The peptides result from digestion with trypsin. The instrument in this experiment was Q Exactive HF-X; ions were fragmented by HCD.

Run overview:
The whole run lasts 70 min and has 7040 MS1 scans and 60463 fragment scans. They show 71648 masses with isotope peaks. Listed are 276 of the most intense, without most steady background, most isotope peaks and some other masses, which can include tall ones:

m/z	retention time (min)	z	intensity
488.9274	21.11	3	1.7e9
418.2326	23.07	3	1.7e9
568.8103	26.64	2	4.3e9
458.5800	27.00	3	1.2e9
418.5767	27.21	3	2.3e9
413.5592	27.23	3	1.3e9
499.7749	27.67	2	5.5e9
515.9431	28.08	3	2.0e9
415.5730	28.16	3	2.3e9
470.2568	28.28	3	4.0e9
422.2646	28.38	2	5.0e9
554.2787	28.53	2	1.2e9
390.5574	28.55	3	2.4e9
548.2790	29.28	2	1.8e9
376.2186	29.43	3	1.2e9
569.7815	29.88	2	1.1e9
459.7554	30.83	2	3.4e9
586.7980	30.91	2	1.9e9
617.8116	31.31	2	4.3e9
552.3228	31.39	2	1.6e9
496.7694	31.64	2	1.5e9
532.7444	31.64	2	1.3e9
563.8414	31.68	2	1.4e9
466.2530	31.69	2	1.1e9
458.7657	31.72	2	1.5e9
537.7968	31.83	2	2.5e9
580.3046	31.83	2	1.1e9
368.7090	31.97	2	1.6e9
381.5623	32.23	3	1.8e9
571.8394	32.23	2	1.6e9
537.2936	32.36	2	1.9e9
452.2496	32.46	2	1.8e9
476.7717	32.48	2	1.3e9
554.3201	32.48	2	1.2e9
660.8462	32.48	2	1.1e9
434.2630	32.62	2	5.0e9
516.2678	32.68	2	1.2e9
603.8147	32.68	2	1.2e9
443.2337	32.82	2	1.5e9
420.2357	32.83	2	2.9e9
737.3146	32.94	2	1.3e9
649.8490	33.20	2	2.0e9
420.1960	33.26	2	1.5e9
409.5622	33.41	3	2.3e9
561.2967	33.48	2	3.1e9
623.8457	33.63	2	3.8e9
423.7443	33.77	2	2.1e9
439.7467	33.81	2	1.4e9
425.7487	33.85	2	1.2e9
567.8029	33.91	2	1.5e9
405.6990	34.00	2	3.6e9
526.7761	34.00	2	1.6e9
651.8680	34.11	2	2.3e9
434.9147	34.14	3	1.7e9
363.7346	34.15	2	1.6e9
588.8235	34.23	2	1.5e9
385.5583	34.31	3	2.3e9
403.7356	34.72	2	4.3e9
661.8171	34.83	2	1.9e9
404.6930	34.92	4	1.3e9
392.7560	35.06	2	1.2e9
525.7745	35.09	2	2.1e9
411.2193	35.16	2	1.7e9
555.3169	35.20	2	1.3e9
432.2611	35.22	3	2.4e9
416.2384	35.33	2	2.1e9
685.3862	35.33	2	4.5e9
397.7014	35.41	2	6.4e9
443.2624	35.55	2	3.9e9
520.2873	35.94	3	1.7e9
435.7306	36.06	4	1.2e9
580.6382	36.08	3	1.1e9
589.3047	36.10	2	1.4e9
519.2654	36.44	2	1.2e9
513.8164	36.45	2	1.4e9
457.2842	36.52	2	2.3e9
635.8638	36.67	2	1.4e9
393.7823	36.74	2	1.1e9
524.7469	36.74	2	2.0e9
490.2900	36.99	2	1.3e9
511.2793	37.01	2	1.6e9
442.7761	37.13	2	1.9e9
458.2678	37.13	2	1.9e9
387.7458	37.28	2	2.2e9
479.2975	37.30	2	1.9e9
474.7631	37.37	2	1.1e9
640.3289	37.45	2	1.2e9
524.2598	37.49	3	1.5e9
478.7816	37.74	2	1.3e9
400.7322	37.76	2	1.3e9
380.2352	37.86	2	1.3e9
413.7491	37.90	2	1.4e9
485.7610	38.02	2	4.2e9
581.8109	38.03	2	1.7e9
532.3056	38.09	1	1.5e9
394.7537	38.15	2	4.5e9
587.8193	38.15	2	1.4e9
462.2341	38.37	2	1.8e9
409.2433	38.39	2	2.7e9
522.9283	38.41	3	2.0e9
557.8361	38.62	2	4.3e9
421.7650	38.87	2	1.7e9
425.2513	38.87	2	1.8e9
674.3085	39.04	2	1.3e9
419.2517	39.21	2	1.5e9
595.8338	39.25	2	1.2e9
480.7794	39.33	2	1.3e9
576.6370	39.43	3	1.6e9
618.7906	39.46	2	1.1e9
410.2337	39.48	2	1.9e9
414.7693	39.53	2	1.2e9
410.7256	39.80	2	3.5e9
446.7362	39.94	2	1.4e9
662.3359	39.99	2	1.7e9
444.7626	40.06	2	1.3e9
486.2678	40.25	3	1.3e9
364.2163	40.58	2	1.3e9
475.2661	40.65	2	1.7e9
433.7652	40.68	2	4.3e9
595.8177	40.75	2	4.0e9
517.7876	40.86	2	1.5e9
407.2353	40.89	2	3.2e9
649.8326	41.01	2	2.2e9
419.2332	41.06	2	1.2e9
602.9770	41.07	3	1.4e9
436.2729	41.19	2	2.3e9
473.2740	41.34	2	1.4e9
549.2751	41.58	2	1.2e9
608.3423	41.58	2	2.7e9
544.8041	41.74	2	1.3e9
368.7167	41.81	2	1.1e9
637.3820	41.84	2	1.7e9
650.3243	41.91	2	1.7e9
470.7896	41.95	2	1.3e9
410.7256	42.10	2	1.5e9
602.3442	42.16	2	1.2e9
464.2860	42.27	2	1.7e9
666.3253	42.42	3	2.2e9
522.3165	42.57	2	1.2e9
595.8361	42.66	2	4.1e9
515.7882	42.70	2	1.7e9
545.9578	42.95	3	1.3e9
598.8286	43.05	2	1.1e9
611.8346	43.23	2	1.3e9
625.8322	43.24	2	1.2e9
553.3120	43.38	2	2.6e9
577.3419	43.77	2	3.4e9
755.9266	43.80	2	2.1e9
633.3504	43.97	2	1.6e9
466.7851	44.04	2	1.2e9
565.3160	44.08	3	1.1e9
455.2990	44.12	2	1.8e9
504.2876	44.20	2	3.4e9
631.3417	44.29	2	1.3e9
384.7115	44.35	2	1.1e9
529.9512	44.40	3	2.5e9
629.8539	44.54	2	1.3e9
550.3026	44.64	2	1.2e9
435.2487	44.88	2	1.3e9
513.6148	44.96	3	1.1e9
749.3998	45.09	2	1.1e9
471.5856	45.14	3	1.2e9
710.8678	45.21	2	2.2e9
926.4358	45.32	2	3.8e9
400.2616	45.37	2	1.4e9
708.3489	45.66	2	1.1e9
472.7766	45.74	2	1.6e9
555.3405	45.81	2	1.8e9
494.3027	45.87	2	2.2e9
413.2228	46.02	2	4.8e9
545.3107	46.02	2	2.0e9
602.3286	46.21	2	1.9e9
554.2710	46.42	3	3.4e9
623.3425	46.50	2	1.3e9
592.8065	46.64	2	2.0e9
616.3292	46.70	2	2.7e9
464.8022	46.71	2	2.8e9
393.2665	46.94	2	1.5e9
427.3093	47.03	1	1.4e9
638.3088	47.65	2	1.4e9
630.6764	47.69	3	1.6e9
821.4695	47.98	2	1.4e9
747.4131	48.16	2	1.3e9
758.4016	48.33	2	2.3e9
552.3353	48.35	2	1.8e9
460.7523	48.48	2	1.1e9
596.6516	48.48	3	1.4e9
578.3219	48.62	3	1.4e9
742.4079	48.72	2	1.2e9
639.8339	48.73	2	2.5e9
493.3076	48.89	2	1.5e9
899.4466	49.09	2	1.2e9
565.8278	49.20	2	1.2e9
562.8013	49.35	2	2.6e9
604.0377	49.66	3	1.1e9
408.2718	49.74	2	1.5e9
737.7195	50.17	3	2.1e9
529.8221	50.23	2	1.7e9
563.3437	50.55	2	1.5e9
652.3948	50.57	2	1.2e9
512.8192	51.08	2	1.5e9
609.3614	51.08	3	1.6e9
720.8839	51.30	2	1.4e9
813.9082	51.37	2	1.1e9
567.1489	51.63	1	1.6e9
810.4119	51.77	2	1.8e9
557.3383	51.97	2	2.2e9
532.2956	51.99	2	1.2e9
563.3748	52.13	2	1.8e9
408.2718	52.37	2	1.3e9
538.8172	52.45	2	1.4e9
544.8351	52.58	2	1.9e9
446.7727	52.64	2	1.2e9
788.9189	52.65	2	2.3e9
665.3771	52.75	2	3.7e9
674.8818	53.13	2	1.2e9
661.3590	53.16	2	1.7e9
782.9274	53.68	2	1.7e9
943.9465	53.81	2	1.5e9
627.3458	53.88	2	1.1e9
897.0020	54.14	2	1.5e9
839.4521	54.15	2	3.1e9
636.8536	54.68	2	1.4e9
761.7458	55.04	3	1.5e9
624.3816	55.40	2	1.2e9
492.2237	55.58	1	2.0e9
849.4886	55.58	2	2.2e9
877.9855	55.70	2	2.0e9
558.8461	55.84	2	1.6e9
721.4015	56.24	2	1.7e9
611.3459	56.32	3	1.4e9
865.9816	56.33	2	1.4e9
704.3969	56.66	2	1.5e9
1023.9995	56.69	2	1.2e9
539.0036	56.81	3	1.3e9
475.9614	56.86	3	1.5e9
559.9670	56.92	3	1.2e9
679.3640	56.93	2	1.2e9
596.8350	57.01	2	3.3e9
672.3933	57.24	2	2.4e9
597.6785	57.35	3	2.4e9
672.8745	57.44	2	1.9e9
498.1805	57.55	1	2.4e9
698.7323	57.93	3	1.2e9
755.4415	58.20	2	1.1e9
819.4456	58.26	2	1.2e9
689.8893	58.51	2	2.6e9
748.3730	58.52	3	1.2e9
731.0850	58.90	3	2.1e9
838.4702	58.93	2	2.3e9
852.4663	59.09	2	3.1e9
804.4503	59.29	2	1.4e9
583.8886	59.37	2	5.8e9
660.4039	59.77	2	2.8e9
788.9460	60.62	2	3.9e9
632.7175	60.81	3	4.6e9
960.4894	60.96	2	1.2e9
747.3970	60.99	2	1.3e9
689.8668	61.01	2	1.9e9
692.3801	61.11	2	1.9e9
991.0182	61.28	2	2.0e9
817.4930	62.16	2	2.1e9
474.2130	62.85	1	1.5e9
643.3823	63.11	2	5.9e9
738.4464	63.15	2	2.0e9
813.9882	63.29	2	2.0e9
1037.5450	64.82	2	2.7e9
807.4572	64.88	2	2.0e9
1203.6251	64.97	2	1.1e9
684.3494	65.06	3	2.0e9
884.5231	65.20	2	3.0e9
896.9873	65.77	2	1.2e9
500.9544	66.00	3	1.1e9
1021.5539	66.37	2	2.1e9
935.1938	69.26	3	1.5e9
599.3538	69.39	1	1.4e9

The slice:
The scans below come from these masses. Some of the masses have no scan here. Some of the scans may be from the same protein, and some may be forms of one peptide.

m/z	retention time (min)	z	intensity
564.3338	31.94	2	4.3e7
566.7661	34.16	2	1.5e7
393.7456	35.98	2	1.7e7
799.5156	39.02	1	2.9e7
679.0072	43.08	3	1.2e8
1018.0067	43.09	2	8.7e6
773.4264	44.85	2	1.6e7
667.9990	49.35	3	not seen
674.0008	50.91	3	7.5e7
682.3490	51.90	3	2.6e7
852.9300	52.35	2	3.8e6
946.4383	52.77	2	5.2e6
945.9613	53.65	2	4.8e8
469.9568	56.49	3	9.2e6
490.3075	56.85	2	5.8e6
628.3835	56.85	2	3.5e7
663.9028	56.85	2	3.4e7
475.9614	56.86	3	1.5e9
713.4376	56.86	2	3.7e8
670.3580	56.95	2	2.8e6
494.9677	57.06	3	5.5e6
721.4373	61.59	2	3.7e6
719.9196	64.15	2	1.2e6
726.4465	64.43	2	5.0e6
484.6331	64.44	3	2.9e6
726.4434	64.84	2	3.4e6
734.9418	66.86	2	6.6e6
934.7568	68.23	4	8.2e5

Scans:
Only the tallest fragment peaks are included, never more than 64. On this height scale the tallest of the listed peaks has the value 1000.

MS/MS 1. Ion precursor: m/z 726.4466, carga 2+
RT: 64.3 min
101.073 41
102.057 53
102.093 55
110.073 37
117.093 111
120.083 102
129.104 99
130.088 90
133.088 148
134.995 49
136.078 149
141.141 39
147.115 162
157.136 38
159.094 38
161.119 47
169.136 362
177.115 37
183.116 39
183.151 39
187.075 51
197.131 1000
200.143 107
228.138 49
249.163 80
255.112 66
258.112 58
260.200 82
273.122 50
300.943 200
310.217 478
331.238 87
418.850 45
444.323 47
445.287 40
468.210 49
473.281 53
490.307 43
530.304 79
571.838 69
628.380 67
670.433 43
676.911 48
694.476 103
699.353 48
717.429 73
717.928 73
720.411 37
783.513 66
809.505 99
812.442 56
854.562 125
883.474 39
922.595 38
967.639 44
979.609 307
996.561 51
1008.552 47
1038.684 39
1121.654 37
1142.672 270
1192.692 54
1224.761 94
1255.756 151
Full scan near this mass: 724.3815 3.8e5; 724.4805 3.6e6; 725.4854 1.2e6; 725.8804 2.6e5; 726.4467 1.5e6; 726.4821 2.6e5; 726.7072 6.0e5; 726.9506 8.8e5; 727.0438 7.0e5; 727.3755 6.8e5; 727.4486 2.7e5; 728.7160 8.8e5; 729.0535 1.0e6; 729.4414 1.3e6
Possible identities:
1. [+26.0157]-VALYGIDHLIALK (prob. 0.65)
Source protein: Formate acetyltransferase (pflB, A0A2X0QM41), if the peptide is right
Matched peaks:
  110.073 imm(H)
  129.104 y1-H2O
  130.088 y1-NH3
  136.078 imm(Y)
  147.115 y1
  169.136 a2
  197.131 b2
  260.200 y2
  310.217 b3
  331.238 y3
  444.323 y4
  445.287 a4
  473.281 b4
  490.307 y9(2+)
  530.304 b5
  571.838 y10(2+)
  628.380 y11(2+)
  694.476 y6
  717.928 precursor-NH3(2+)
  809.505 y7
  922.595 y8
  979.609 y9
  1121.654 b10
  1142.672 y10
  1192.692 b11
  1255.756 y11

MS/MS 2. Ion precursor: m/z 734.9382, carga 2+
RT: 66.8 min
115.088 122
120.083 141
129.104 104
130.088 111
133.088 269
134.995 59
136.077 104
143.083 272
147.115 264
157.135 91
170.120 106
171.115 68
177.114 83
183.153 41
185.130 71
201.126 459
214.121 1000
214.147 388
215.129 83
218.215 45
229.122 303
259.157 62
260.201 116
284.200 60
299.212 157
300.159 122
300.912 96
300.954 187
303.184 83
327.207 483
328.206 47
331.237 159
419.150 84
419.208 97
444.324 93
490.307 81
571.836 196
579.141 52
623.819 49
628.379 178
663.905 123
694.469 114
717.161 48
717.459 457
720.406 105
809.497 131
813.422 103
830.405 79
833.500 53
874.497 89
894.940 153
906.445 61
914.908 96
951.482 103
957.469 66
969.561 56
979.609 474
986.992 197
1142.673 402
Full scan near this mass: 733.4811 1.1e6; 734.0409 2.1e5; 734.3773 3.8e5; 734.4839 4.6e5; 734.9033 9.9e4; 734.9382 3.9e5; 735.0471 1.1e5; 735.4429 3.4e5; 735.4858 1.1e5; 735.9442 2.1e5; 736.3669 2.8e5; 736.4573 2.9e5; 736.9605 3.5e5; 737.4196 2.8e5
Possible identities:
1. [+43.0058]-VALYGIDHLIALK (prob. 0.90)
Source protein: Formate acetyltransferase (pflB, A0A2X0QM41)
Matched peaks:
  115.088 a1
  129.104 y1-H2O
  130.088 y1-NH3
  136.077 imm(Y)
  143.083 b1
  147.115 y1
  157.135 internal-AL-CO
  171.115 internal-GI
  185.130 internal-AL
  201.126 internal-ID-CO
  214.121 b2
  229.122 internal-ID
  260.201 y2
  299.212 a3
  327.207 b3
  331.237 y3
  444.324 y4
  490.307 y9(2+)
  571.836 y10(2+)
  628.379 y11(2+)
  663.905 y12(2+)
  694.469 y6
  809.497 y7
  979.609 y9
  1142.673 y10

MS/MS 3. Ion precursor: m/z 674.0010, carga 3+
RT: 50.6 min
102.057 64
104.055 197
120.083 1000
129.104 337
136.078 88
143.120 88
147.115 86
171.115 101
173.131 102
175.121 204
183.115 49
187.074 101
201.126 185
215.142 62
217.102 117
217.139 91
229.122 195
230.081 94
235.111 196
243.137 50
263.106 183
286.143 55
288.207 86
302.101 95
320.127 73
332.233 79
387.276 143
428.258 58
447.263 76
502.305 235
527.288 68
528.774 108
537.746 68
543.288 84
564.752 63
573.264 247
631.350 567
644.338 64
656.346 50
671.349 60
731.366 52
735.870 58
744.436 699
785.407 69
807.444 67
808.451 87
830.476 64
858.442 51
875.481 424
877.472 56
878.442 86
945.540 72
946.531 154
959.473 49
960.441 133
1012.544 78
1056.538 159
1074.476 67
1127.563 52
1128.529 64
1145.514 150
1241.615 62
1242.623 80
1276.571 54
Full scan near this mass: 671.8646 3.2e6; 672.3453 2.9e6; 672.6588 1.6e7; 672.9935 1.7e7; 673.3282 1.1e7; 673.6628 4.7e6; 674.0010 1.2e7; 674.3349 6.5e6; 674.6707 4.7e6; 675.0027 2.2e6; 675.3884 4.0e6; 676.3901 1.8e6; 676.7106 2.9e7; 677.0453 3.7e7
Possible identities:
1. KADLN[+0.9840]TSNDNAMLEDVIR (prob. 0.95)
Source protein: Formate acetyltransferase (pflB, A0A2X0QM41)
Matched peaks:
  102.057 imm(E)
  104.055 imm(M)
  175.121 y1
  183.115 b2-NH3
  187.074 internal-AD
  201.126 internal-DL-CO
  215.142 internal-LE-CO
  229.122 internal-DL
  230.081 internal-ND
  243.137 internal-LE
  288.207 y2
  387.276 y3
  428.258 b4
  502.305 y4
  537.746 b10(2+)
  543.288 b5
  564.752 b11-NH3(2+)
  573.264 b11(2+)
  631.350 y5
  644.338 b6
  731.366 b7
  744.436 y6
  875.481 y7
  960.441 b9
  1074.476 b10
  1145.514 b11
  1276.571 b12

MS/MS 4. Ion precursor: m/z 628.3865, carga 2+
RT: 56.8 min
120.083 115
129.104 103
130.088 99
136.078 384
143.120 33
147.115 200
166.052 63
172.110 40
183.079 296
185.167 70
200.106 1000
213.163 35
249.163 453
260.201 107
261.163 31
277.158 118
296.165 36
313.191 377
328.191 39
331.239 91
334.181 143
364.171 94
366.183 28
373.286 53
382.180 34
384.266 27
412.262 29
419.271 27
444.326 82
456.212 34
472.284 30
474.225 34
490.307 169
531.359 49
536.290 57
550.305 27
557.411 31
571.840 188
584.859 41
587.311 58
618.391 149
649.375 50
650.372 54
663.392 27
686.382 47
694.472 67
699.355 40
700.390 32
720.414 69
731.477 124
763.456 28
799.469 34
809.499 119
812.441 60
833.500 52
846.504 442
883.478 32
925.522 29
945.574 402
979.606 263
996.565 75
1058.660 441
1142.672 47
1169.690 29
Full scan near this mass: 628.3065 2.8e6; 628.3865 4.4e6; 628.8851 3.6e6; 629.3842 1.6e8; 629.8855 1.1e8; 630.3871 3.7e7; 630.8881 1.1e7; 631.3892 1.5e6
Relative to scan 2, the neutral mass is about 213.10 Da lighter. The peaks in common include that scan's y3, y4, y6, y7, y9, y9(2+), y10 and y10(2+).
Possible identities:
1. LYGIDHLIALK (prob. 0.99)
Source protein: Formate acetyltransferase (pflB, A0A2X0QM41)
Matched peaks:
  129.104 y1-H2O
  130.088 y1-NH3
  136.078 imm(Y)
  147.115 y1
  249.163 a2
  260.201 y2
  277.158 b2
  331.239 y3
  334.181 b3
  366.183 internal-IDH
  444.326 y4
  490.307 y9(2+)
  557.411 y5
  571.840 y10(2+)
  694.472 y6
  699.355 b6
  809.499 y7
  812.441 b7
  925.522 b8
  979.606 y9
  996.565 b9
  1142.672 y10

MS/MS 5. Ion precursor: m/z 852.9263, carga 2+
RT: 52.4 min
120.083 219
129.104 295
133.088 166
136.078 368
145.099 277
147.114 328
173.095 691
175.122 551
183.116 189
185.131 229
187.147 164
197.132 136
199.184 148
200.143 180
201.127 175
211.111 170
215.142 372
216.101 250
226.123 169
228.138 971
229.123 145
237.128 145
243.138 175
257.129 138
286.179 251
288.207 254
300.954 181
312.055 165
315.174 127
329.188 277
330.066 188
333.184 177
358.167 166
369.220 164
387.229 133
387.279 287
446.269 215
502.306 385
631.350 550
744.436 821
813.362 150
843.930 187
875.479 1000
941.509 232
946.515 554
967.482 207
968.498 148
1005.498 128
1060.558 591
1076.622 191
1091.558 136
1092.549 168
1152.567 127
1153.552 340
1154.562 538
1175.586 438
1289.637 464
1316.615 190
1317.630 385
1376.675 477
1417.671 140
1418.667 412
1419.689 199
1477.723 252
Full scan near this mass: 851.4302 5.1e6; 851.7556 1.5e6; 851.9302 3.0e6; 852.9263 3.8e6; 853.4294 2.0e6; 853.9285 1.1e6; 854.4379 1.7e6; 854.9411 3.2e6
Against scan 3, this peptide measures about 315.14 Da lighter. Shared peaks include scan 3's y1, y2, y3, y4, y5, y6 and y7. Moved by the same mass: scan 3's b5 to 228.138 (b2 here), b6 to 329.188 (b3 here).
Possible identities:
1. LNTSNDNAMLEDVIR (prob. 0.99)
Source protein: Formate acetyltransferase (pflB, A0A2X0QM41)
Matched peaks:
  175.122 y1
  200.143 a2
  211.111 b2-NH3
  215.142 internal-LE-CO
  216.101 internal-NT
  228.138 b2
  243.138 internal-LE
  288.207 y2
  329.188 b3
  358.167 internal-LED
  387.279 y3
  502.306 y4
  631.350 y5
  744.436 y6
  843.930 precursor-H2O(2+)
  875.479 y7
  946.515 y8
  1060.558 y9
  1175.586 y10
  1289.637 y11
  1376.675 y12
  1477.723 y13

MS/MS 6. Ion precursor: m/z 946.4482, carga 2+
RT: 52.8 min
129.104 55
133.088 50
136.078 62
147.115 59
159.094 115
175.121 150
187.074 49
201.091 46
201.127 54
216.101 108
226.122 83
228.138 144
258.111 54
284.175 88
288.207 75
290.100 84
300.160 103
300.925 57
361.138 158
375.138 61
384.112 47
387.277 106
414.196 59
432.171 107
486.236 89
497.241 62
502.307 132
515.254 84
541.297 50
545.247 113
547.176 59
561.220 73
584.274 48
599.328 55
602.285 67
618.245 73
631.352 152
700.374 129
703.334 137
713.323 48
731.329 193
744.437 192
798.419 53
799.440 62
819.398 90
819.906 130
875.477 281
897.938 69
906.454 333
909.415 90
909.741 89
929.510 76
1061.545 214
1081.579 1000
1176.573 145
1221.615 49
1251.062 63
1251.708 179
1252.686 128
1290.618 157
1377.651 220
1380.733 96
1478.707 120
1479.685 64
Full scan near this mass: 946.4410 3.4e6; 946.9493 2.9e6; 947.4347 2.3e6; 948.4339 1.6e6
Against scan 3, the neutral mass is about 128.10 Da lighter. Shared peaks include that scan's y1, y2, y3, y4, y5, y6 and y7. Shifted by that mass: scan 3's b4 to 300.160 (b3 here).
Possible identities:
1. ADLNTSNDN[+0.9840]AMLEDVIR (prob. 0.95)
Source protein: Formate acetyltransferase (pflB, A0A2X0QM41)
Matched peaks:
  175.121 y1
  187.074 b2
  288.207 y2
  300.160 b3
  387.277 y3
  497.241 b5-H2O
  502.307 y4
  515.254 b5
  584.274 b6-H2O
  602.285 b6
  631.352 y5
  744.437 y6
  875.477 y7
  1061.545 y9
  1176.573 y10
  1290.618 y11
  1377.651 y12
  1478.707 y13

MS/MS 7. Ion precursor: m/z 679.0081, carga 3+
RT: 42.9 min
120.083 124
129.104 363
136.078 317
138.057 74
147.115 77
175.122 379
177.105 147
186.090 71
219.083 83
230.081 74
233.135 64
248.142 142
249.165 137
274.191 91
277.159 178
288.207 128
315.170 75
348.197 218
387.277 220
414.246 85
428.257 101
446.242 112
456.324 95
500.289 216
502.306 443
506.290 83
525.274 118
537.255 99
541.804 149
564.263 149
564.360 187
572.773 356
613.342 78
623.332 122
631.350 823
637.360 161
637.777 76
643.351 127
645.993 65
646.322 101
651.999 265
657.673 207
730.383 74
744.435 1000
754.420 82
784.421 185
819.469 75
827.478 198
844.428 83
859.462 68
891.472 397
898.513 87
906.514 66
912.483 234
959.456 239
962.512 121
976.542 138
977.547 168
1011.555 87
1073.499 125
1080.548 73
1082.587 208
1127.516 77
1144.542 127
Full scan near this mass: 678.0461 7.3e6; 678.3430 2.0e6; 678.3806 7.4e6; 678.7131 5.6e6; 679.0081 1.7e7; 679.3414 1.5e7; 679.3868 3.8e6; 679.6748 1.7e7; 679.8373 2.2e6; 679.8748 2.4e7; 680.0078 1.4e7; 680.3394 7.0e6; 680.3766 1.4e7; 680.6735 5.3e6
Compared with scan 3, this peptide measures about 15.02 Da heavier. The peaks in common include that scan's b4, y1, y2, y3, y4, y5 and y6.
Possible identities:
1. KADLNTSNDNAM[+15.9949]LEDVIR (prob. 0.99)
Source protein: Formate acetyltransferase (pflB, A0A2X0QM41)
Matched peaks:
  175.122 y1
  186.090 internal-NA
  219.083 internal-AM[+15.9949]
  230.081 internal-ND
  288.207 y2
  315.170 b3
  387.277 y3
  428.257 b4
  446.242 y7(2+)
  502.306 y4
  525.274 b5-NH3
  537.255 b10(2+)
  564.263 b11-NH3(2+)
  572.773 b11(2+)
  613.342 y5-H2O
  631.350 y5
  637.777 b12-NH3(2+)
  643.351 b6
  657.673 precursor-CH4SO(3+)
  730.383 b7
  744.435 y6
  827.478 y7-CH4SO
  844.428 b8
  891.472 y7
  898.513 y8-CH4SO
  959.456 b9
  962.512 y8
  1073.499 b10
  1127.516 b11-NH3
  1144.542 b11
Another precursor seems to contribute: IYAVQFHPEVR (2+, m/z 679.87): y2 274.191, b2 277.159, b3 348.197, y4 500.289, y6 784.421, b7 859.462, y7 912.483, y8 1011.555, y9 1082.587

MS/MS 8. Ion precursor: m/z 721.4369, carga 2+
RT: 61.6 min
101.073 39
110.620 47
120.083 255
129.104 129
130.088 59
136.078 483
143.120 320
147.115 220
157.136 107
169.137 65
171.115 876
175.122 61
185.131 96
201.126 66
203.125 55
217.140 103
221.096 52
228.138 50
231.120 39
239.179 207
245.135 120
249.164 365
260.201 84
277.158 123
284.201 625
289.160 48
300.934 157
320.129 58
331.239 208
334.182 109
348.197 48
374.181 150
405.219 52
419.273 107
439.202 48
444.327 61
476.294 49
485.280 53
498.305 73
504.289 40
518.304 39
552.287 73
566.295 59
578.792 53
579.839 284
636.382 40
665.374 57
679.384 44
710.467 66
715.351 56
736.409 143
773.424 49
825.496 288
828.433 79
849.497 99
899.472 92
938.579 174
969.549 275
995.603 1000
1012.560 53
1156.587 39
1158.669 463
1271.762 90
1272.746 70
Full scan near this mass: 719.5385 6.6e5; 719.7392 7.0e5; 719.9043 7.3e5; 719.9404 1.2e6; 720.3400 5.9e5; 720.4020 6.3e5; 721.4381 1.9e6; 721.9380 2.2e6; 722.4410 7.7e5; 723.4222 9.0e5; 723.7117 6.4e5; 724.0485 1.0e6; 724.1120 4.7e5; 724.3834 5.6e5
Against scan 2, the neutral mass is about 27.00 Da lighter. Shared peaks include scan 2's y1, y2, y3 and y4.
Possible identities:
1. VALYGIDH[+15.9949]LIALK (prob. 0.75)
Source protein: Formate acetyltransferase (pflB, A0A2X0QM41), if the peptide is right
Matched peaks:
  129.104 y1-H2O
  130.088 y1-NH3
  136.078 imm(Y)
  143.120 a2
  147.115 y1
  157.136 internal-AL-CO
  171.115 b2
  185.131 internal-AL
  221.096 internal-YG
  249.164 internal-LY-CO
  260.201 y2
  277.158 internal-LY
  284.201 b3
  331.239 y3
  334.182 internal-LYG
  348.197 internal-ALY
  405.219 internal-ALYG
  439.202 internal-GIDH[+15.9949]
  444.327 y4
  476.294 a5
  498.305 y9(2+)
  504.289 b5
  579.839 y10(2+)
  636.382 y11(2+)
  710.467 y6
  825.496 y7
  938.579 y8
  995.603 y9
  1158.669 y10
  1271.762 y11

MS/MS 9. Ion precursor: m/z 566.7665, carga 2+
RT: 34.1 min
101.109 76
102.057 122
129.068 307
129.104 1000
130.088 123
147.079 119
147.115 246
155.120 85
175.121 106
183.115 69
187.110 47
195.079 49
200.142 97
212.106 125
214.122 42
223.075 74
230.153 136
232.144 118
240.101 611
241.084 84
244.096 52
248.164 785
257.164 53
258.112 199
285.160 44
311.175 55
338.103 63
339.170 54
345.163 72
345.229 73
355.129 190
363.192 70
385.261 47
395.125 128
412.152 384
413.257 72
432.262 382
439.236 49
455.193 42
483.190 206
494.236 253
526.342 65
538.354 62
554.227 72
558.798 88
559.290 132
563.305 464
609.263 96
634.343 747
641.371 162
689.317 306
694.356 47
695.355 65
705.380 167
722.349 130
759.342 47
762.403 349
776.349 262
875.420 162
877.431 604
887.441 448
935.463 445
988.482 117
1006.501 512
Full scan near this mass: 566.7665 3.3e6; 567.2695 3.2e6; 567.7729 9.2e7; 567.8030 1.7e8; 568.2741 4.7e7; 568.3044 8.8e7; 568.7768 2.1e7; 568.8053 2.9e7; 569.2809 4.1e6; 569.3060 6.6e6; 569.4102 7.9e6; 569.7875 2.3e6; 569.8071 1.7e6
Possible identities:
1. EQN[-17.0265]GAAM[+15.9949]SLGR (prob. 0.75)
Source protein: Formate acetyltransferase (pflB, A0A2X0QM41), if the peptide is right
Matched peaks:
  102.057 a1
  175.121 y1
  232.144 y2
  240.101 b2-H2O
  241.084 b2-NH3
  258.112 b2
  338.103 b3-NH3
  345.229 y3
  355.129 b3
  395.125 b4-NH3
  412.152 b4
  432.262 y4
  455.193 a5
  483.190 b5
  554.227 b6
  875.420 y9

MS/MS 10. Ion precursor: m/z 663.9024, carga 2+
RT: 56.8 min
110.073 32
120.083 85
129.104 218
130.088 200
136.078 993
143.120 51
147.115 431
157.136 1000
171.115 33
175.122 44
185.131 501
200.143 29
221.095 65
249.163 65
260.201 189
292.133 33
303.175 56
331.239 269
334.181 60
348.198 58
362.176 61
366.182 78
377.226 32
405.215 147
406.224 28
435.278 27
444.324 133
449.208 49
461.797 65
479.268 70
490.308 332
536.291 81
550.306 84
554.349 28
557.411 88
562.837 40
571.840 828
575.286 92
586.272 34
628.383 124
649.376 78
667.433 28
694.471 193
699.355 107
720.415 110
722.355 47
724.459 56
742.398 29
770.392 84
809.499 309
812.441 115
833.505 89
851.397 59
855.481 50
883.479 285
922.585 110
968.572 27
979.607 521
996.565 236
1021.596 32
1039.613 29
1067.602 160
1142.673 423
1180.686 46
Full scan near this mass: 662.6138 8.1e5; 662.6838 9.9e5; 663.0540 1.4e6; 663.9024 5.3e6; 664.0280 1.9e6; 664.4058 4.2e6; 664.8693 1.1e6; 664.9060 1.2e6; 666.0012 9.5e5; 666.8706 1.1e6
Against scan 4, the neutral mass is about 71.03 Da heavier. The two peak together, so the shorter may have broken off the longer in the ion source. The peaks in common include that scan's y4, y5, y6, y7, y9, y9(2+), y10 and y10(2+). Moved by the same mass: that scan's b2 to 348.198 (b3 here), b3 to 405.215 (b4 here), b6 to 770.392 (b7 here), b7 to 883.479 (b8 here), b8 to 996.565 (b9 here).
Possible identities:
1. ALYGIDHLIALK (prob. 0.99)
Source protein: Formate acetyltransferase (pflB, A0A2X0QM41)
Matched peaks:
  110.073 imm(H)
  129.104 y1-H2O
  130.088 y1-NH3
  136.078 imm(Y)
  143.120 internal-GI-CO
  147.115 y1
  157.136 a2
  171.115 internal-GI
  185.131 b2
  221.095 internal-YG
  260.201 y2
  331.239 y3
  334.181 internal-LYG
  348.198 b3
  366.182 internal-IDH
  377.226 a4
  405.215 b4
  435.278 internal-HLIA
  444.324 y4
  449.208 internal-YGID
  461.797 y8(2+)
  479.268 internal-IDHL
  490.308 y9(2+)
  557.411 y5
  562.837 y10-H2O(2+)
  571.840 y10(2+)
  628.383 y11(2+)
  694.471 y6
  742.398 a7
  770.392 b7
  809.499 y7
  855.481 a8
  883.479 b8
  922.585 y8
  968.572 a9
  979.607 y9
  996.565 b9
  1039.613 a10
  1067.602 b10
  1142.673 y10
  1180.686 b11

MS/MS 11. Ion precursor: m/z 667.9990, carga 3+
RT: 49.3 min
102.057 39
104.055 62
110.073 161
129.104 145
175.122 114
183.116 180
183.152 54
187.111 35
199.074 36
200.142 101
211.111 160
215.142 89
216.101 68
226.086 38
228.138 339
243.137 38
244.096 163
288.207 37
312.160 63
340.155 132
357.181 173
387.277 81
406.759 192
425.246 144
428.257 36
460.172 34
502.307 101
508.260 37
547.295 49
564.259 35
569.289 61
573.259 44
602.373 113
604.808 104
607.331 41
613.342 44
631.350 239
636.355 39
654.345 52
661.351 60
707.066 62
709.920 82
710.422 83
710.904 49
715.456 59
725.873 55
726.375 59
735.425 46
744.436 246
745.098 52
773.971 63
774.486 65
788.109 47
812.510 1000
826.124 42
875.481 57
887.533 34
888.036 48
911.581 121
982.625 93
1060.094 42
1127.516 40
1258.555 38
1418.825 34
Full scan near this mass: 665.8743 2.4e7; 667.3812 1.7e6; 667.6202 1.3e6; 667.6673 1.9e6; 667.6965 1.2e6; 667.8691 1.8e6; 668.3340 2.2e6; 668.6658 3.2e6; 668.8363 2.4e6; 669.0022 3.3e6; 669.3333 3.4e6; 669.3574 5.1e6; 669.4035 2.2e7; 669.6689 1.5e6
Possible identities:
1. KADLN[-17.0265]TSNDNAMLEDVIR (prob. 0.30)
2. KADLNTSNDN[-17.0265]AMLEDVIR (prob. 0.20)
3. KADLNTSN[-17.0265]DNAMLEDVIR (prob. 0.20)
The peaks do not settle the modification site.
Source protein: Formate acetyltransferase (pflB, A0A2X0QM41), if the peptide is right
Matched peaks under the best match:
  102.057 imm(E)
  104.055 imm(M)
  175.122 y1
  183.116 b2-NH3
  200.142 b2
  288.207 y2
  312.160 internal-LN[-17.0265]T
  357.181 b7(2+)
  387.277 y3
  428.257 b4
  502.307 y4
  564.259 b11(2+)
  613.342 y5-H2O
  631.350 y5
  744.436 y6
  875.481 y7
  1127.516 b11
  1258.555 b12

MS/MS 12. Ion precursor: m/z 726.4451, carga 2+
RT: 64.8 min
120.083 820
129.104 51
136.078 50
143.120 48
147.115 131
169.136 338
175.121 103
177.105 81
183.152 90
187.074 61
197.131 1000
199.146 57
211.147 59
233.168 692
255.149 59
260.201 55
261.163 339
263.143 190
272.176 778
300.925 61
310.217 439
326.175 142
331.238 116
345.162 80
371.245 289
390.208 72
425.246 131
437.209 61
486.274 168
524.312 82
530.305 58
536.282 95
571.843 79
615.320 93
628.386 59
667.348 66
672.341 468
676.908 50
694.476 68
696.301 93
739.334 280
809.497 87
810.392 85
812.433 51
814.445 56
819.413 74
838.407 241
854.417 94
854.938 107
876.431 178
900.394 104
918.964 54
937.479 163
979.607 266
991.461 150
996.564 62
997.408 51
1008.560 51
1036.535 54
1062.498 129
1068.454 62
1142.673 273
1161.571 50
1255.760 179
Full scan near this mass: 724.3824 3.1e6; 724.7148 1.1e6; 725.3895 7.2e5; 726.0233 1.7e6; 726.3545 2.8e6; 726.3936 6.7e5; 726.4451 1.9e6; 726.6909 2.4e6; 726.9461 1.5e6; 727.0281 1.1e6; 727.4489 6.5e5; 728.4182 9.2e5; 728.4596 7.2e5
Against scan 2, the neutral mass is about 16.99 Da lighter. Shared peaks include that scan's y2, y3, y6, y7, y9, y10, y10(2+) and y11(2+). Moved by the same mass: that scan's b2 to 197.131, b3 to 310.217.
Possible identities:
1. [+26.0157]-VALYGIDHLIALK (prob. 0.65)
Source protein: Formate acetyltransferase (pflB, A0A2X0QM41), if the peptide is right
Matched peaks:
  129.104 y1-H2O
  136.078 imm(Y)
  147.115 y1
  169.136 a2
  197.131 b2
  260.201 y2
  310.217 b3
  331.238 y3
  530.305 b5
  571.843 y10(2+)
  628.386 y11(2+)
  694.476 y6
  809.497 y7
  979.607 y9
  1008.560 b9
  1142.673 y10
  1255.760 y11

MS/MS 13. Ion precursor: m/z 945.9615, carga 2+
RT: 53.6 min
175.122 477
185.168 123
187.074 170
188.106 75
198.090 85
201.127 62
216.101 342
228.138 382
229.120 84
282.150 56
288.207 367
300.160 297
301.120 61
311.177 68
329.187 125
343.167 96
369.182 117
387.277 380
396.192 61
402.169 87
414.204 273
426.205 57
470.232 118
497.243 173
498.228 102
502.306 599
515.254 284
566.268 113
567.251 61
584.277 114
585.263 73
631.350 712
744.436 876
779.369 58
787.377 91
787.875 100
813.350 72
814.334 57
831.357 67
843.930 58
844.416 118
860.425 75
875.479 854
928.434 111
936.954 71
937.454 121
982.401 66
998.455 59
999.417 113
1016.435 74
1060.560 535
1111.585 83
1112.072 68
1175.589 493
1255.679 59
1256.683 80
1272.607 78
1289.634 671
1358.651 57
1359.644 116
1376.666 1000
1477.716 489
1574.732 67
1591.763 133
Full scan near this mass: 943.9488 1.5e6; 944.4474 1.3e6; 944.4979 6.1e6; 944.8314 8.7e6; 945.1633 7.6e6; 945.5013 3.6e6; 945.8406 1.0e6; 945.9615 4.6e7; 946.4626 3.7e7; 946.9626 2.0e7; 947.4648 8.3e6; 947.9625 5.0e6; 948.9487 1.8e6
Compared with scan 6, the neutral mass is about 0.97 Da lighter. Recurring here: that scan's b5, y1, y2, y3, y4, y5, y6 and y7. Shifted by that mass: that scan's y9 to 1060.560, y10 to 1175.589, y11 to 1289.634, y12 to 1376.666, y13 to 1477.716.
Possible identities:
1. ADLNTSNDNAMLEDVIR (prob. 0.99)
Source protein: Formate acetyltransferase (pflB, A0A2X0QM41)
Matched peaks:
  175.122 y1
  187.074 b2
  188.106 internal-NT-CO
  198.090 internal-NT-H2O
  201.127 internal-DL-CO
  216.101 internal-NT
  228.138 internal-LN
  229.120 internal-DL
  282.150 b3-H2O
  288.207 y2
  300.160 b3
  301.120 internal-DNA
  311.177 internal-LNT-H2O
  329.187 internal-LNT
  343.167 internal-DLN
  387.277 y3
  396.192 b4-H2O
  414.204 b4
  497.243 b5-H2O
  498.228 b5-NH3
  502.306 y4
  515.254 b5
  584.277 b6-H2O
  585.263 b6-NH3
  631.350 y5
  744.436 y6
  787.377 y14-H2O(2+)
  787.875 y14-NH3(2+)
  813.350 b8-H2O
  814.334 b8-NH3
  831.357 b8
  844.416 y15-NH3(2+)
  875.479 y7
  936.954 precursor-H2O(2+)
  937.454 precursor-NH3(2+)
  999.417 b10-NH3
  1016.435 b10
  1060.560 y9
  1175.589 y10
  1272.607 y11-NH3
  1289.634 y11
  1358.651 y12-H2O
  1359.644 y12-NH3
  1376.666 y12
  1477.716 y13
  1574.732 y14-NH3
  1591.763 y14

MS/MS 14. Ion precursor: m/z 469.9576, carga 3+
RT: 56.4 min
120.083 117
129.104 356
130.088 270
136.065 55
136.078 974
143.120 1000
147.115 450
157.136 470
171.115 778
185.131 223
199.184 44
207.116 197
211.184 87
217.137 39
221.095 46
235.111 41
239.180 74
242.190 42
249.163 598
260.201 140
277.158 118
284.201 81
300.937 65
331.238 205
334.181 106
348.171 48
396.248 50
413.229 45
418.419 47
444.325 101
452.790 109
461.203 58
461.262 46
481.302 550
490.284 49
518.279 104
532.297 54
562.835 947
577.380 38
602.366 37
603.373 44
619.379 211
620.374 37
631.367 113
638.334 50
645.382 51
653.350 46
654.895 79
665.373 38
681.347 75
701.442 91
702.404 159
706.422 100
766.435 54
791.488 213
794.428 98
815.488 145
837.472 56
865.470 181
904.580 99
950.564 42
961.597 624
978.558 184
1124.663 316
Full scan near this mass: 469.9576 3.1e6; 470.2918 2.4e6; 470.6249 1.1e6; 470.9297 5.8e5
Against scan 2, the neutral mass is about 61.01 Da lighter. Recurring here: scan 2's y1, y2, y3 and y4.
Possible identities:
1. VALYGID[-18.0106]HLIALK (prob. 0.85)
Source protein: Formate acetyltransferase (pflB, A0A2X0QM41)
Matched peaks:
  129.104 y1-H2O
  130.088 y1-NH3
  136.078 imm(Y)
  143.120 a2
  147.115 y1
  157.136 internal-AL-CO
  171.115 b2
  185.131 internal-AL
  221.095 internal-YG
  242.190 y2-H2O
  249.163 internal-LY-CO
  260.201 y2
  277.158 internal-LY
  284.201 b3
  331.238 y3
  334.181 internal-LYG
  348.171 internal-ID[-18.0106]H
  396.248 y7(2+)
  444.325 y4
  452.790 y8(2+)
  481.302 y9(2+)
  562.835 y10(2+)
  619.379 y11(2+)
  654.895 y12(2+)
  791.488 y7
  904.580 y8
  961.597 y9
  1124.663 y10

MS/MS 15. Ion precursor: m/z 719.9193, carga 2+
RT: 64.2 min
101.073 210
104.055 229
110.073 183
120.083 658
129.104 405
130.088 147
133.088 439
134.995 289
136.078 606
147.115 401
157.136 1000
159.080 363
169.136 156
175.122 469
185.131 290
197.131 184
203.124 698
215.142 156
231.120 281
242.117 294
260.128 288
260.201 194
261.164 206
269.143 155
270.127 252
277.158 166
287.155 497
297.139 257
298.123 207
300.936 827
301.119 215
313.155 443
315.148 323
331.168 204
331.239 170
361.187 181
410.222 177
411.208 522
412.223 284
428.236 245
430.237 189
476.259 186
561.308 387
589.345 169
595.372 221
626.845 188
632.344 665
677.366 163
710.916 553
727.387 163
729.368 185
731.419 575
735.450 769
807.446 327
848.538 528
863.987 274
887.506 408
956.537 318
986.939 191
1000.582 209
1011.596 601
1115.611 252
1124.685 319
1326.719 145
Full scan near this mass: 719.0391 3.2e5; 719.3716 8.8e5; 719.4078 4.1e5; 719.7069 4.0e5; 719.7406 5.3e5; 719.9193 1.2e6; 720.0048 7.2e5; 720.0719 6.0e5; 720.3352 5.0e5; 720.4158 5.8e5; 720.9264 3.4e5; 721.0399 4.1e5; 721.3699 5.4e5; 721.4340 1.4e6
Possible identities:
1. QWLYLGYLAAIK (prob. 0.99)
Source protein: Formate acetyltransferase (pflB, A0A2X0QM41)
Matched peaks:
  101.073 a1
  129.104 y1-H2O
  130.088 y1-NH3
  136.078 imm(Y)
  147.115 y1
  260.201 y2
  287.155 a2
  297.139 b2-H2O
  298.123 b2-NH3
  315.148 b2
  331.239 y3
  410.222 b3-H2O
  411.208 b3-NH3
  428.236 b3
  710.916 precursor-H2O(2+)
  735.450 y7
  848.538 y8
  1011.596 y9
  1124.685 y10

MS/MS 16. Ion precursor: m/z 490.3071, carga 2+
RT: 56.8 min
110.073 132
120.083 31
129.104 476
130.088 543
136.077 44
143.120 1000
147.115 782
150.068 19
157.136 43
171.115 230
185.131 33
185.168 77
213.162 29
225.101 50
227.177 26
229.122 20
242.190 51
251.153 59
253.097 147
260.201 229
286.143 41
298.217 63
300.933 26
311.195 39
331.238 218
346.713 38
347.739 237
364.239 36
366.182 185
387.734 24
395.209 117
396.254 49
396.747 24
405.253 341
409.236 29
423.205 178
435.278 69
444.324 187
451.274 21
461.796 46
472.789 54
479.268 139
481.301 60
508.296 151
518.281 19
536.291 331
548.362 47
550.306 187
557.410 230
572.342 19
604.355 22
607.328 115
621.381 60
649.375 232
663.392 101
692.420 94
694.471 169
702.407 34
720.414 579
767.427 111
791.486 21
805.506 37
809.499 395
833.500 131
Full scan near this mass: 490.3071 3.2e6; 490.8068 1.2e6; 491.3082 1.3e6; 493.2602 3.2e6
Relative to scan 4, this peptide measures about 276.16 Da lighter. The two peak together, so the shorter may have broken off the longer in the ion source. Shared peaks include scan 4's y1, y2, y3, y4, y5, y6 and y7. Moved by the same mass: that scan's b6 to 423.205 (b4 here), b7 to 536.291 (b5 here), b8 to 649.375 (b6 here), b9 to 720.414 (b7 here).
Possible identities:
1. GIDHLIALK (prob. 0.99)
Source protein: Formate acetyltransferase (pflB, A0A2X0QM41)
Matched peaks:
  110.073 imm(H)
  129.104 y1-H2O
  130.088 y1-NH3
  143.120 a2
  147.115 y1
  157.136 internal-IA-CO
  171.115 b2
  185.131 internal-IA
  225.101 internal-DH-CO
  227.177 internal-LI
  229.122 internal-ID
  242.190 y2-H2O
  251.153 internal-HL
  253.097 internal-DH
  260.201 y2
  286.143 b3
  298.217 internal-LIA
  331.238 y3
  347.739 y6(2+)
  364.239 internal-HLI
  366.182 internal-IDH
  395.209 a4
  405.253 y7(2+)
  423.205 b4
  435.278 internal-HLIA
  444.324 y4
  461.796 y8(2+)
  479.268 internal-IDHL
  481.301 precursor-H2O(2+)
  508.296 a5
  518.281 b5-H2O
  536.291 b5
  557.410 y5
  621.381 a6
  649.375 b6
  692.420 a7
  694.471 y6
  702.407 b7-H2O
  720.414 b7
  791.486 y7-H2O
  805.506 a8
  809.499 y7
  833.500 b8

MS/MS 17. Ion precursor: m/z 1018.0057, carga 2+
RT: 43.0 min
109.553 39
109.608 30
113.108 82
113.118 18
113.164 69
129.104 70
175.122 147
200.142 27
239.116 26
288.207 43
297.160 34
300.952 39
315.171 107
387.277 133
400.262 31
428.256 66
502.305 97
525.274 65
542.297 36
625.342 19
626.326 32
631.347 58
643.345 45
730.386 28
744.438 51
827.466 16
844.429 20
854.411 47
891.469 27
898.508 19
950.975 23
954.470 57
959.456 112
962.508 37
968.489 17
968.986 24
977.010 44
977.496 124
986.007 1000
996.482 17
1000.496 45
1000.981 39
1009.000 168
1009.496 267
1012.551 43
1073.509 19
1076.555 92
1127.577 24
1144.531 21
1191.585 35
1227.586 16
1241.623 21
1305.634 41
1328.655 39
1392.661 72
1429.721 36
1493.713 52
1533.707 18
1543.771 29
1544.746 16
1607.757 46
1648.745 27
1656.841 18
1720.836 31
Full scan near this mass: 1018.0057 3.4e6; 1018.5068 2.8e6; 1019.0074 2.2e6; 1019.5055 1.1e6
Same neutral mass as scan 7, in a different charge state and at about the same time. The peaks in common include scan 7's y1, y2, y3, y4, y5, y6, y7 and y8.
Possible identities:
1. KADLNTSNDNAM[+15.9949]LEDVIR (prob. 0.99)
Source protein: Formate acetyltransferase (pflB, A0A2X0QM41)
Matched peaks:
  175.122 y1
  200.142 b2
  288.207 y2
  297.160 b3-H2O
  315.171 b3
  387.277 y3
  400.262 a4
  428.256 b4
  502.305 y4
  525.274 b5-NH3
  542.297 b5
  625.342 b6-H2O
  626.326 b6-NH3
  631.347 y5
  643.345 b6
  730.386 b7
  744.438 y6
  844.429 b8
  891.469 y7
  898.508 y8-CH4SO
  959.456 b9
  962.508 y8
  986.007 precursor-CH4SO(2+)
  1009.000 precursor-H2O(2+)
  1009.496 precursor-NH3(2+)
  1012.551 y9-CH4SO
  1073.509 b10
  1076.555 y9
  1127.577 y10-CH4SO
  1144.531 b11
  1191.585 y10
  1241.623 y11-CH4SO
  1305.634 y11
  1328.655 y12-CH4SO
  1392.661 y12
  1429.721 y13-CH4SO
  1493.713 y13
  1533.707 b14
  1607.757 y14
  1648.745 b15
  1656.841 y15-CH4SO
  1720.836 y15

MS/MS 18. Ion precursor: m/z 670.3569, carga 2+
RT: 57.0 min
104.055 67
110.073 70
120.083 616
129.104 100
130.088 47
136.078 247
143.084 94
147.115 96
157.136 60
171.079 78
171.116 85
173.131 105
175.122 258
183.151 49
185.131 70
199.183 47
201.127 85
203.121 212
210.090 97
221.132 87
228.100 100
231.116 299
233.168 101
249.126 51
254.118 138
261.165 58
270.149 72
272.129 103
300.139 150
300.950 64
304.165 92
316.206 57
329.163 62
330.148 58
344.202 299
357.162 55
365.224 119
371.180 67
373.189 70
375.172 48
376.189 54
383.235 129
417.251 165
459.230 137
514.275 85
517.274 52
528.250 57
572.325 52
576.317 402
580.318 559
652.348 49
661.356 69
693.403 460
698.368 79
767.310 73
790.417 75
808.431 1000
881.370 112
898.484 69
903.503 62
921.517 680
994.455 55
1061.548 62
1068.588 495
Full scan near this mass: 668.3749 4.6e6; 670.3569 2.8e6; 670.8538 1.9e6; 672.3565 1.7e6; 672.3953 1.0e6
Possible identities:
1. TST[-18.0106]FLDIYIER (prob. 0.40)
2. T[-18.0106]STFLDIYIER (prob. 0.25)
3. TS[-18.0106]TFLDIYIER (prob. 0.20)
The peaks do not settle the modification site.
Source protein: Formate acetyltransferase (pflB, A0A2X0QM41)
Matched peaks under the best match:
  120.083 imm(F)
  136.078 imm(Y)
  171.079 b2-H2O
  175.122 y1
  203.121 internal-T[-18.0106]F-CO
  231.116 internal-T[-18.0106]F
  233.168 internal-FL-CO
  254.118 b3-H2O
  261.165 internal-FL
  272.129 b3
  304.165 y2
  344.202 internal-T[-18.0106]FL
  376.189 internal-FLD
  417.251 y3
  459.230 internal-T[-18.0106]FLD
  514.275 b5-H2O
  576.317 y9(2+)
  580.318 y4
  661.356 precursor-H2O(2+)
  693.403 y5
  790.417 y6-H2O
  808.431 y6
  903.503 y7-H2O
  921.517 y7
  1068.588 y8

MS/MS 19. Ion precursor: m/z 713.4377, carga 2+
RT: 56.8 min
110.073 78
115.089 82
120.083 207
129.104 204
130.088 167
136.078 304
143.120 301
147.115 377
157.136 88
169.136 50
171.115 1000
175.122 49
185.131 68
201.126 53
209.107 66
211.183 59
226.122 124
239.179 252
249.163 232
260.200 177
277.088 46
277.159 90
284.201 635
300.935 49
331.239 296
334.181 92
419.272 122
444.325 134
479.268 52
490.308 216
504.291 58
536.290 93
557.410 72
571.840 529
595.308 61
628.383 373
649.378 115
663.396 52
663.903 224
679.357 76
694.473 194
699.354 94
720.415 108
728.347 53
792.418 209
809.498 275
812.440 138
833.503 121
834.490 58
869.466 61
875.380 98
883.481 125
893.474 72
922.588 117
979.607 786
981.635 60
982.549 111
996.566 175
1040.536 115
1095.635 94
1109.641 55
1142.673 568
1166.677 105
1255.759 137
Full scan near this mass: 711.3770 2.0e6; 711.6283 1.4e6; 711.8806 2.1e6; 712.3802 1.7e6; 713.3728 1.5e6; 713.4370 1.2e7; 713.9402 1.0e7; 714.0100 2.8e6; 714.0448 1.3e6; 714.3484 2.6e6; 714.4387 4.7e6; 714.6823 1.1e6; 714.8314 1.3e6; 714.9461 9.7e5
Relative to scan 14, the neutral mass is about 18.01 Da heavier. The peaks in common include scan 14's b2, b3, y1, y2, y3 and y4. Moved by the same mass, divided by the ion's charge: that scan's y7 to 809.498, y8 to 922.588, y9 to 979.607, y9(2+) to 490.308, y10 to 1142.673.
Possible identities:
1. VALYGIDHLIALK (prob. 0.99)
Source protein: Formate acetyltransferase (pflB, A0A2X0QM41)
Matched peaks:
  110.073 imm(H)
  129.104 y1-H2O
  130.088 y1-NH3
  136.078 imm(Y)
  143.120 a2
  147.115 y1
  157.136 internal-AL-CO
  171.115 b2
  185.131 internal-AL
  249.163 internal-LY-CO
  260.200 y2
  277.159 internal-LY
  284.201 b3
  331.239 y3
  334.181 internal-LYG
  444.325 y4
  479.268 internal-IDHL
  490.308 y9(2+)
  504.291 b5
  557.410 y5
  571.840 y10(2+)
  628.383 y11(2+)
  663.903 y12(2+)
  694.473 y6
  809.498 y7
  869.466 b8
  922.588 y8
  979.607 y9
  982.549 b9
  1095.635 b10
  1142.673 y10
  1166.677 b11
  1255.759 y11

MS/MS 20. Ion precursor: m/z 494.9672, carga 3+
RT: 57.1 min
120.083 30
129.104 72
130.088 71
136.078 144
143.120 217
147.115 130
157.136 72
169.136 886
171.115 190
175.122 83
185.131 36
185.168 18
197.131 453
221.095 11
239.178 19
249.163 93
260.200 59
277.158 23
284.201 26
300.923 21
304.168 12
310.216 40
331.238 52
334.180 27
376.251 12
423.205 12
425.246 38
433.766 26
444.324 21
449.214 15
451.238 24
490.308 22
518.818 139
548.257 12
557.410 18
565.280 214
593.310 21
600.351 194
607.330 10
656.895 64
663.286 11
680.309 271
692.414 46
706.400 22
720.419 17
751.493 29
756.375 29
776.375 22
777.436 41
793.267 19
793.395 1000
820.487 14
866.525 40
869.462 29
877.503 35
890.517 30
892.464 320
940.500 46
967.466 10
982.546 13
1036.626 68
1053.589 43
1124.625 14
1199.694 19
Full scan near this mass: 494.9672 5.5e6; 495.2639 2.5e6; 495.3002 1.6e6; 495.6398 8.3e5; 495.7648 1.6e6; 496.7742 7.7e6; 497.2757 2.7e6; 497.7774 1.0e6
Relative to scan 19, this peptide measures about 57.02 Da heavier. Recurring here: scan 19's b2, b3, y1, y2, y3, y4 and y5. Shifted by that mass, divided by the ion's charge: scan 19's y6 to 751.493, y7 to 866.525, y9 to 1036.626, y9(2+) to 518.818, y10 to 1199.694.
Possible identities:
1. VALYGIDH[+57.0215]LIALK (prob. 0.75)
Source protein: Formate acetyltransferase (pflB, A0A2X0QM41), if the peptide is right
Matched peaks:
  129.104 y1-H2O
  130.088 y1-NH3
  136.078 imm(Y)
  143.120 a2
  147.115 y1
  171.115 b2
  260.200 y2
  284.201 b3
  331.238 y3
  334.180 internal-LYG
  376.251 y6(2+)
  423.205 internal-IDH[+57.0215]
  433.766 y7(2+)
  444.324 y4
  490.308 y8(2+)
  518.818 y9(2+)
  557.410 y5
  600.351 y10(2+)
  656.895 y11(2+)
  692.414 y12(2+)
  751.493 y6
  866.525 y7
  1036.626 y9
  1199.694 y10

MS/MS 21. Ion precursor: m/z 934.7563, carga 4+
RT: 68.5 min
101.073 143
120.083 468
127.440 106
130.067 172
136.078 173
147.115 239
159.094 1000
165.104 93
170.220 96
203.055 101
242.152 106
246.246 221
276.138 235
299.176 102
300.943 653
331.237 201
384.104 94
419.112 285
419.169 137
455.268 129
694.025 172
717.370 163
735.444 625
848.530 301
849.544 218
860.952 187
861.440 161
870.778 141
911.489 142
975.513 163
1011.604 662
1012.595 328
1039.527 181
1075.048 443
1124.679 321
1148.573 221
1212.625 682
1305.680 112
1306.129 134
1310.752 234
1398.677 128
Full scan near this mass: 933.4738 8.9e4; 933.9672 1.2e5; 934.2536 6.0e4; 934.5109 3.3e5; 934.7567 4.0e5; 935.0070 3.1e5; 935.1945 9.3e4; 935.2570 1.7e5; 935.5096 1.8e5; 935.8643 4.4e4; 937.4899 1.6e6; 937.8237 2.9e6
Possible identities:
1. KLGQTYGFDISRPAANTQEAFQWLYLGYLAAIK at M+2 (prob. 0.90)
Source protein: Formate acetyltransferase (pflB, A0A2X0QM41)
Matched peaks:
  101.073 imm(Q)
  120.083 imm(F)
  136.078 imm(Y)
  147.115 y1
  159.094 imm(W)
  276.138 internal-FQ
  299.176 internal-LGQ
  331.237 y3
  735.444 y7
  848.530 y8
  870.778 b23(3+)
  1011.604 y9
  1039.527 b19(2+)
  1075.048 b20(2+)
  1124.679 y10
  1148.573 b21(2+)
  1212.625 b22(2+)
  1310.752 y11

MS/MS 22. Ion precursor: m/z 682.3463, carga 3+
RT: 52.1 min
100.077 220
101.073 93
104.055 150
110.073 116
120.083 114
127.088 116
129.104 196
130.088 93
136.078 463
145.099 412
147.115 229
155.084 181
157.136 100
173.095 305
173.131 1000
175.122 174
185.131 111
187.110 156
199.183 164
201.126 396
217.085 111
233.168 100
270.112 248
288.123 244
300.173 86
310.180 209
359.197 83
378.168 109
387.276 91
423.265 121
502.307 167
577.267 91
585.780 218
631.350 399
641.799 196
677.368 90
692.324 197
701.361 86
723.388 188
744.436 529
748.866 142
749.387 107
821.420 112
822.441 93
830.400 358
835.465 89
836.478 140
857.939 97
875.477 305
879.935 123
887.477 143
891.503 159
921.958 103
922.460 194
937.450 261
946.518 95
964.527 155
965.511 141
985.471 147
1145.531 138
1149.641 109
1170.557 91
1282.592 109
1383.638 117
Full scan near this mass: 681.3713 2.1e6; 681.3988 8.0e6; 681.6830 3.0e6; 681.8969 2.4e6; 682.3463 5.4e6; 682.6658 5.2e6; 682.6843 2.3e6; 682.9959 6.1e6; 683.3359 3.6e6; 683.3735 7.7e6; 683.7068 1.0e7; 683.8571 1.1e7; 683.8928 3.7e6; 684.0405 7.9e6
Possible identities: unassigned

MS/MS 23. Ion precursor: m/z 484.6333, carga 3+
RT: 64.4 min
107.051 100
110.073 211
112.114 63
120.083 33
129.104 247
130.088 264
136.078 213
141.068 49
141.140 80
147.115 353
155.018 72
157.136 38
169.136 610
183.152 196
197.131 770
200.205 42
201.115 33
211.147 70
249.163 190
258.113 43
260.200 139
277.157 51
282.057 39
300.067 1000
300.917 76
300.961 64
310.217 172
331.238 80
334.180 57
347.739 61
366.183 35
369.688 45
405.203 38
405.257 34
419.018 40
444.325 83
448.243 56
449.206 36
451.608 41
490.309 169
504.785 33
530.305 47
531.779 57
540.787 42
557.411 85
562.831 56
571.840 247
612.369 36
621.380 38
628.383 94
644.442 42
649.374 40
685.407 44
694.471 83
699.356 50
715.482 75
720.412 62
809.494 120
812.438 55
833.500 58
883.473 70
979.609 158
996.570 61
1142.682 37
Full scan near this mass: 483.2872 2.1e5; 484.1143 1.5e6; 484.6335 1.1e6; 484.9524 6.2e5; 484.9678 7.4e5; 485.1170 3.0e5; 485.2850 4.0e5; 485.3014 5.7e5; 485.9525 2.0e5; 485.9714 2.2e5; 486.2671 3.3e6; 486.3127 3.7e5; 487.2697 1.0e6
Against scan 19, this peptide measures about 26.02 Da heavier. Recurring here: scan 19's y5, y6, y7, y9, y9(2+), y10, y10(2+) and y11(2+). Shifted by that mass: that scan's b2 to 197.131, b3 to 310.217, b5 to 530.305.
Possible identities:
1. [+26.0157]-VALYGIDHLIALK (prob. 0.85)
Source protein: Formate acetyltransferase (pflB, A0A2X0QM41)
Matched peaks:
  110.073 imm(H)
  129.104 y1-H2O
  130.088 y1-NH3
  136.078 imm(Y)
  147.115 y1
  169.136 a2
  197.131 b2
  249.163 internal-LY-CO
  260.200 y2
  277.157 internal-LY
  310.217 b3
  331.238 y3
  334.180 internal-LYG
  347.739 y6(2+)
  366.183 internal-IDH
  405.257 y7(2+)
  444.325 y4
  448.243 b8(2+)
  449.206 internal-YGID
  490.309 y9(2+)
  504.785 b9(2+)
  530.305 b5
  557.411 y5
  562.831 y10-H2O(2+)
  571.840 y10(2+)
  628.383 y11(2+)
  694.471 y6
  809.494 y7
  979.609 y9
  1142.682 y10

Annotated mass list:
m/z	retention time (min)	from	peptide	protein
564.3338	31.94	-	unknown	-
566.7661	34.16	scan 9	EQN[-17.0265]GAAM[+15.9949]SLGR (uncertain)	pflB, if the peptide is right
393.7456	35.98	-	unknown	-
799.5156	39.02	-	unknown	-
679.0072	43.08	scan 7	KADLNTSNDNAM[+15.9949]LEDVIR	pflB
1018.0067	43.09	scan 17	KADLNTSNDNAM[+15.9949]LEDVIR	pflB
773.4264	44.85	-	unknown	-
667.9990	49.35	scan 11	KADLN[-17.0265]TSNDNAMLEDVIR (only a guess)	pflB, if the peptide is right
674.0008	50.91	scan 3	KADLN[+0.9840]TSNDNAMLEDVIR	pflB
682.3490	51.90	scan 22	unknown	-
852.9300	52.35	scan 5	LNTSNDNAMLEDVIR	pflB
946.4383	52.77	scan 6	ADLNTSNDN[+0.9840]AMLEDVIR	pflB
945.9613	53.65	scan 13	ADLNTSNDNAMLEDVIR	pflB
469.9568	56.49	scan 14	VALYGID[-18.0106]HLIALK	pflB
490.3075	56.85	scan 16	GIDHLIALK	pflB
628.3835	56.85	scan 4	LYGIDHLIALK	pflB
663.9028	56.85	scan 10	ALYGIDHLIALK	pflB
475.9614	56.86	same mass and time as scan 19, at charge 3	VALYGIDHLIALK	pflB
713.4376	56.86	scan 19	VALYGIDHLIALK	pflB
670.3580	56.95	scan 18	TST[-18.0106]FLDIYIER (site uncertain)	pflB
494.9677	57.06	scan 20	VALYGIDH[+57.0215]LIALK (uncertain)	pflB, if the peptide is right
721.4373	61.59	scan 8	VALYGIDH[+15.9949]LIALK (uncertain)	pflB, if the peptide is right
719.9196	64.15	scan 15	QWLYLGYLAAIK	pflB
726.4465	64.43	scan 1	[+26.0157]-VALYGIDHLIALK (uncertain)	pflB, if the peptide is right
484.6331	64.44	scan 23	[+26.0157]-VALYGIDHLIALK	pflB
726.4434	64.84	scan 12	[+26.0157]-VALYGIDHLIALK (uncertain)	pflB, if the peptide is right
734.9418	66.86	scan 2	[+43.0058]-VALYGIDHLIALK	pflB
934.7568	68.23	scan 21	KLGQTYGFDISRPAANTQEAFQWLYLGYLAAIK at M+2	pflB

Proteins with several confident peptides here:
- Scans 2, 3, 4, 5, 6, 7, 10, 13, 14, 15, 16, 17, 18, 19, 21 and 23: 10 peptides of Formate acetyltransferase (pflB, A0A2X0QM41). These scans cover residues 190-220, 237-269 and 281-291 of its 755 residues. Scans 1, 8, 9, 11, 12 and 20 may belong here too.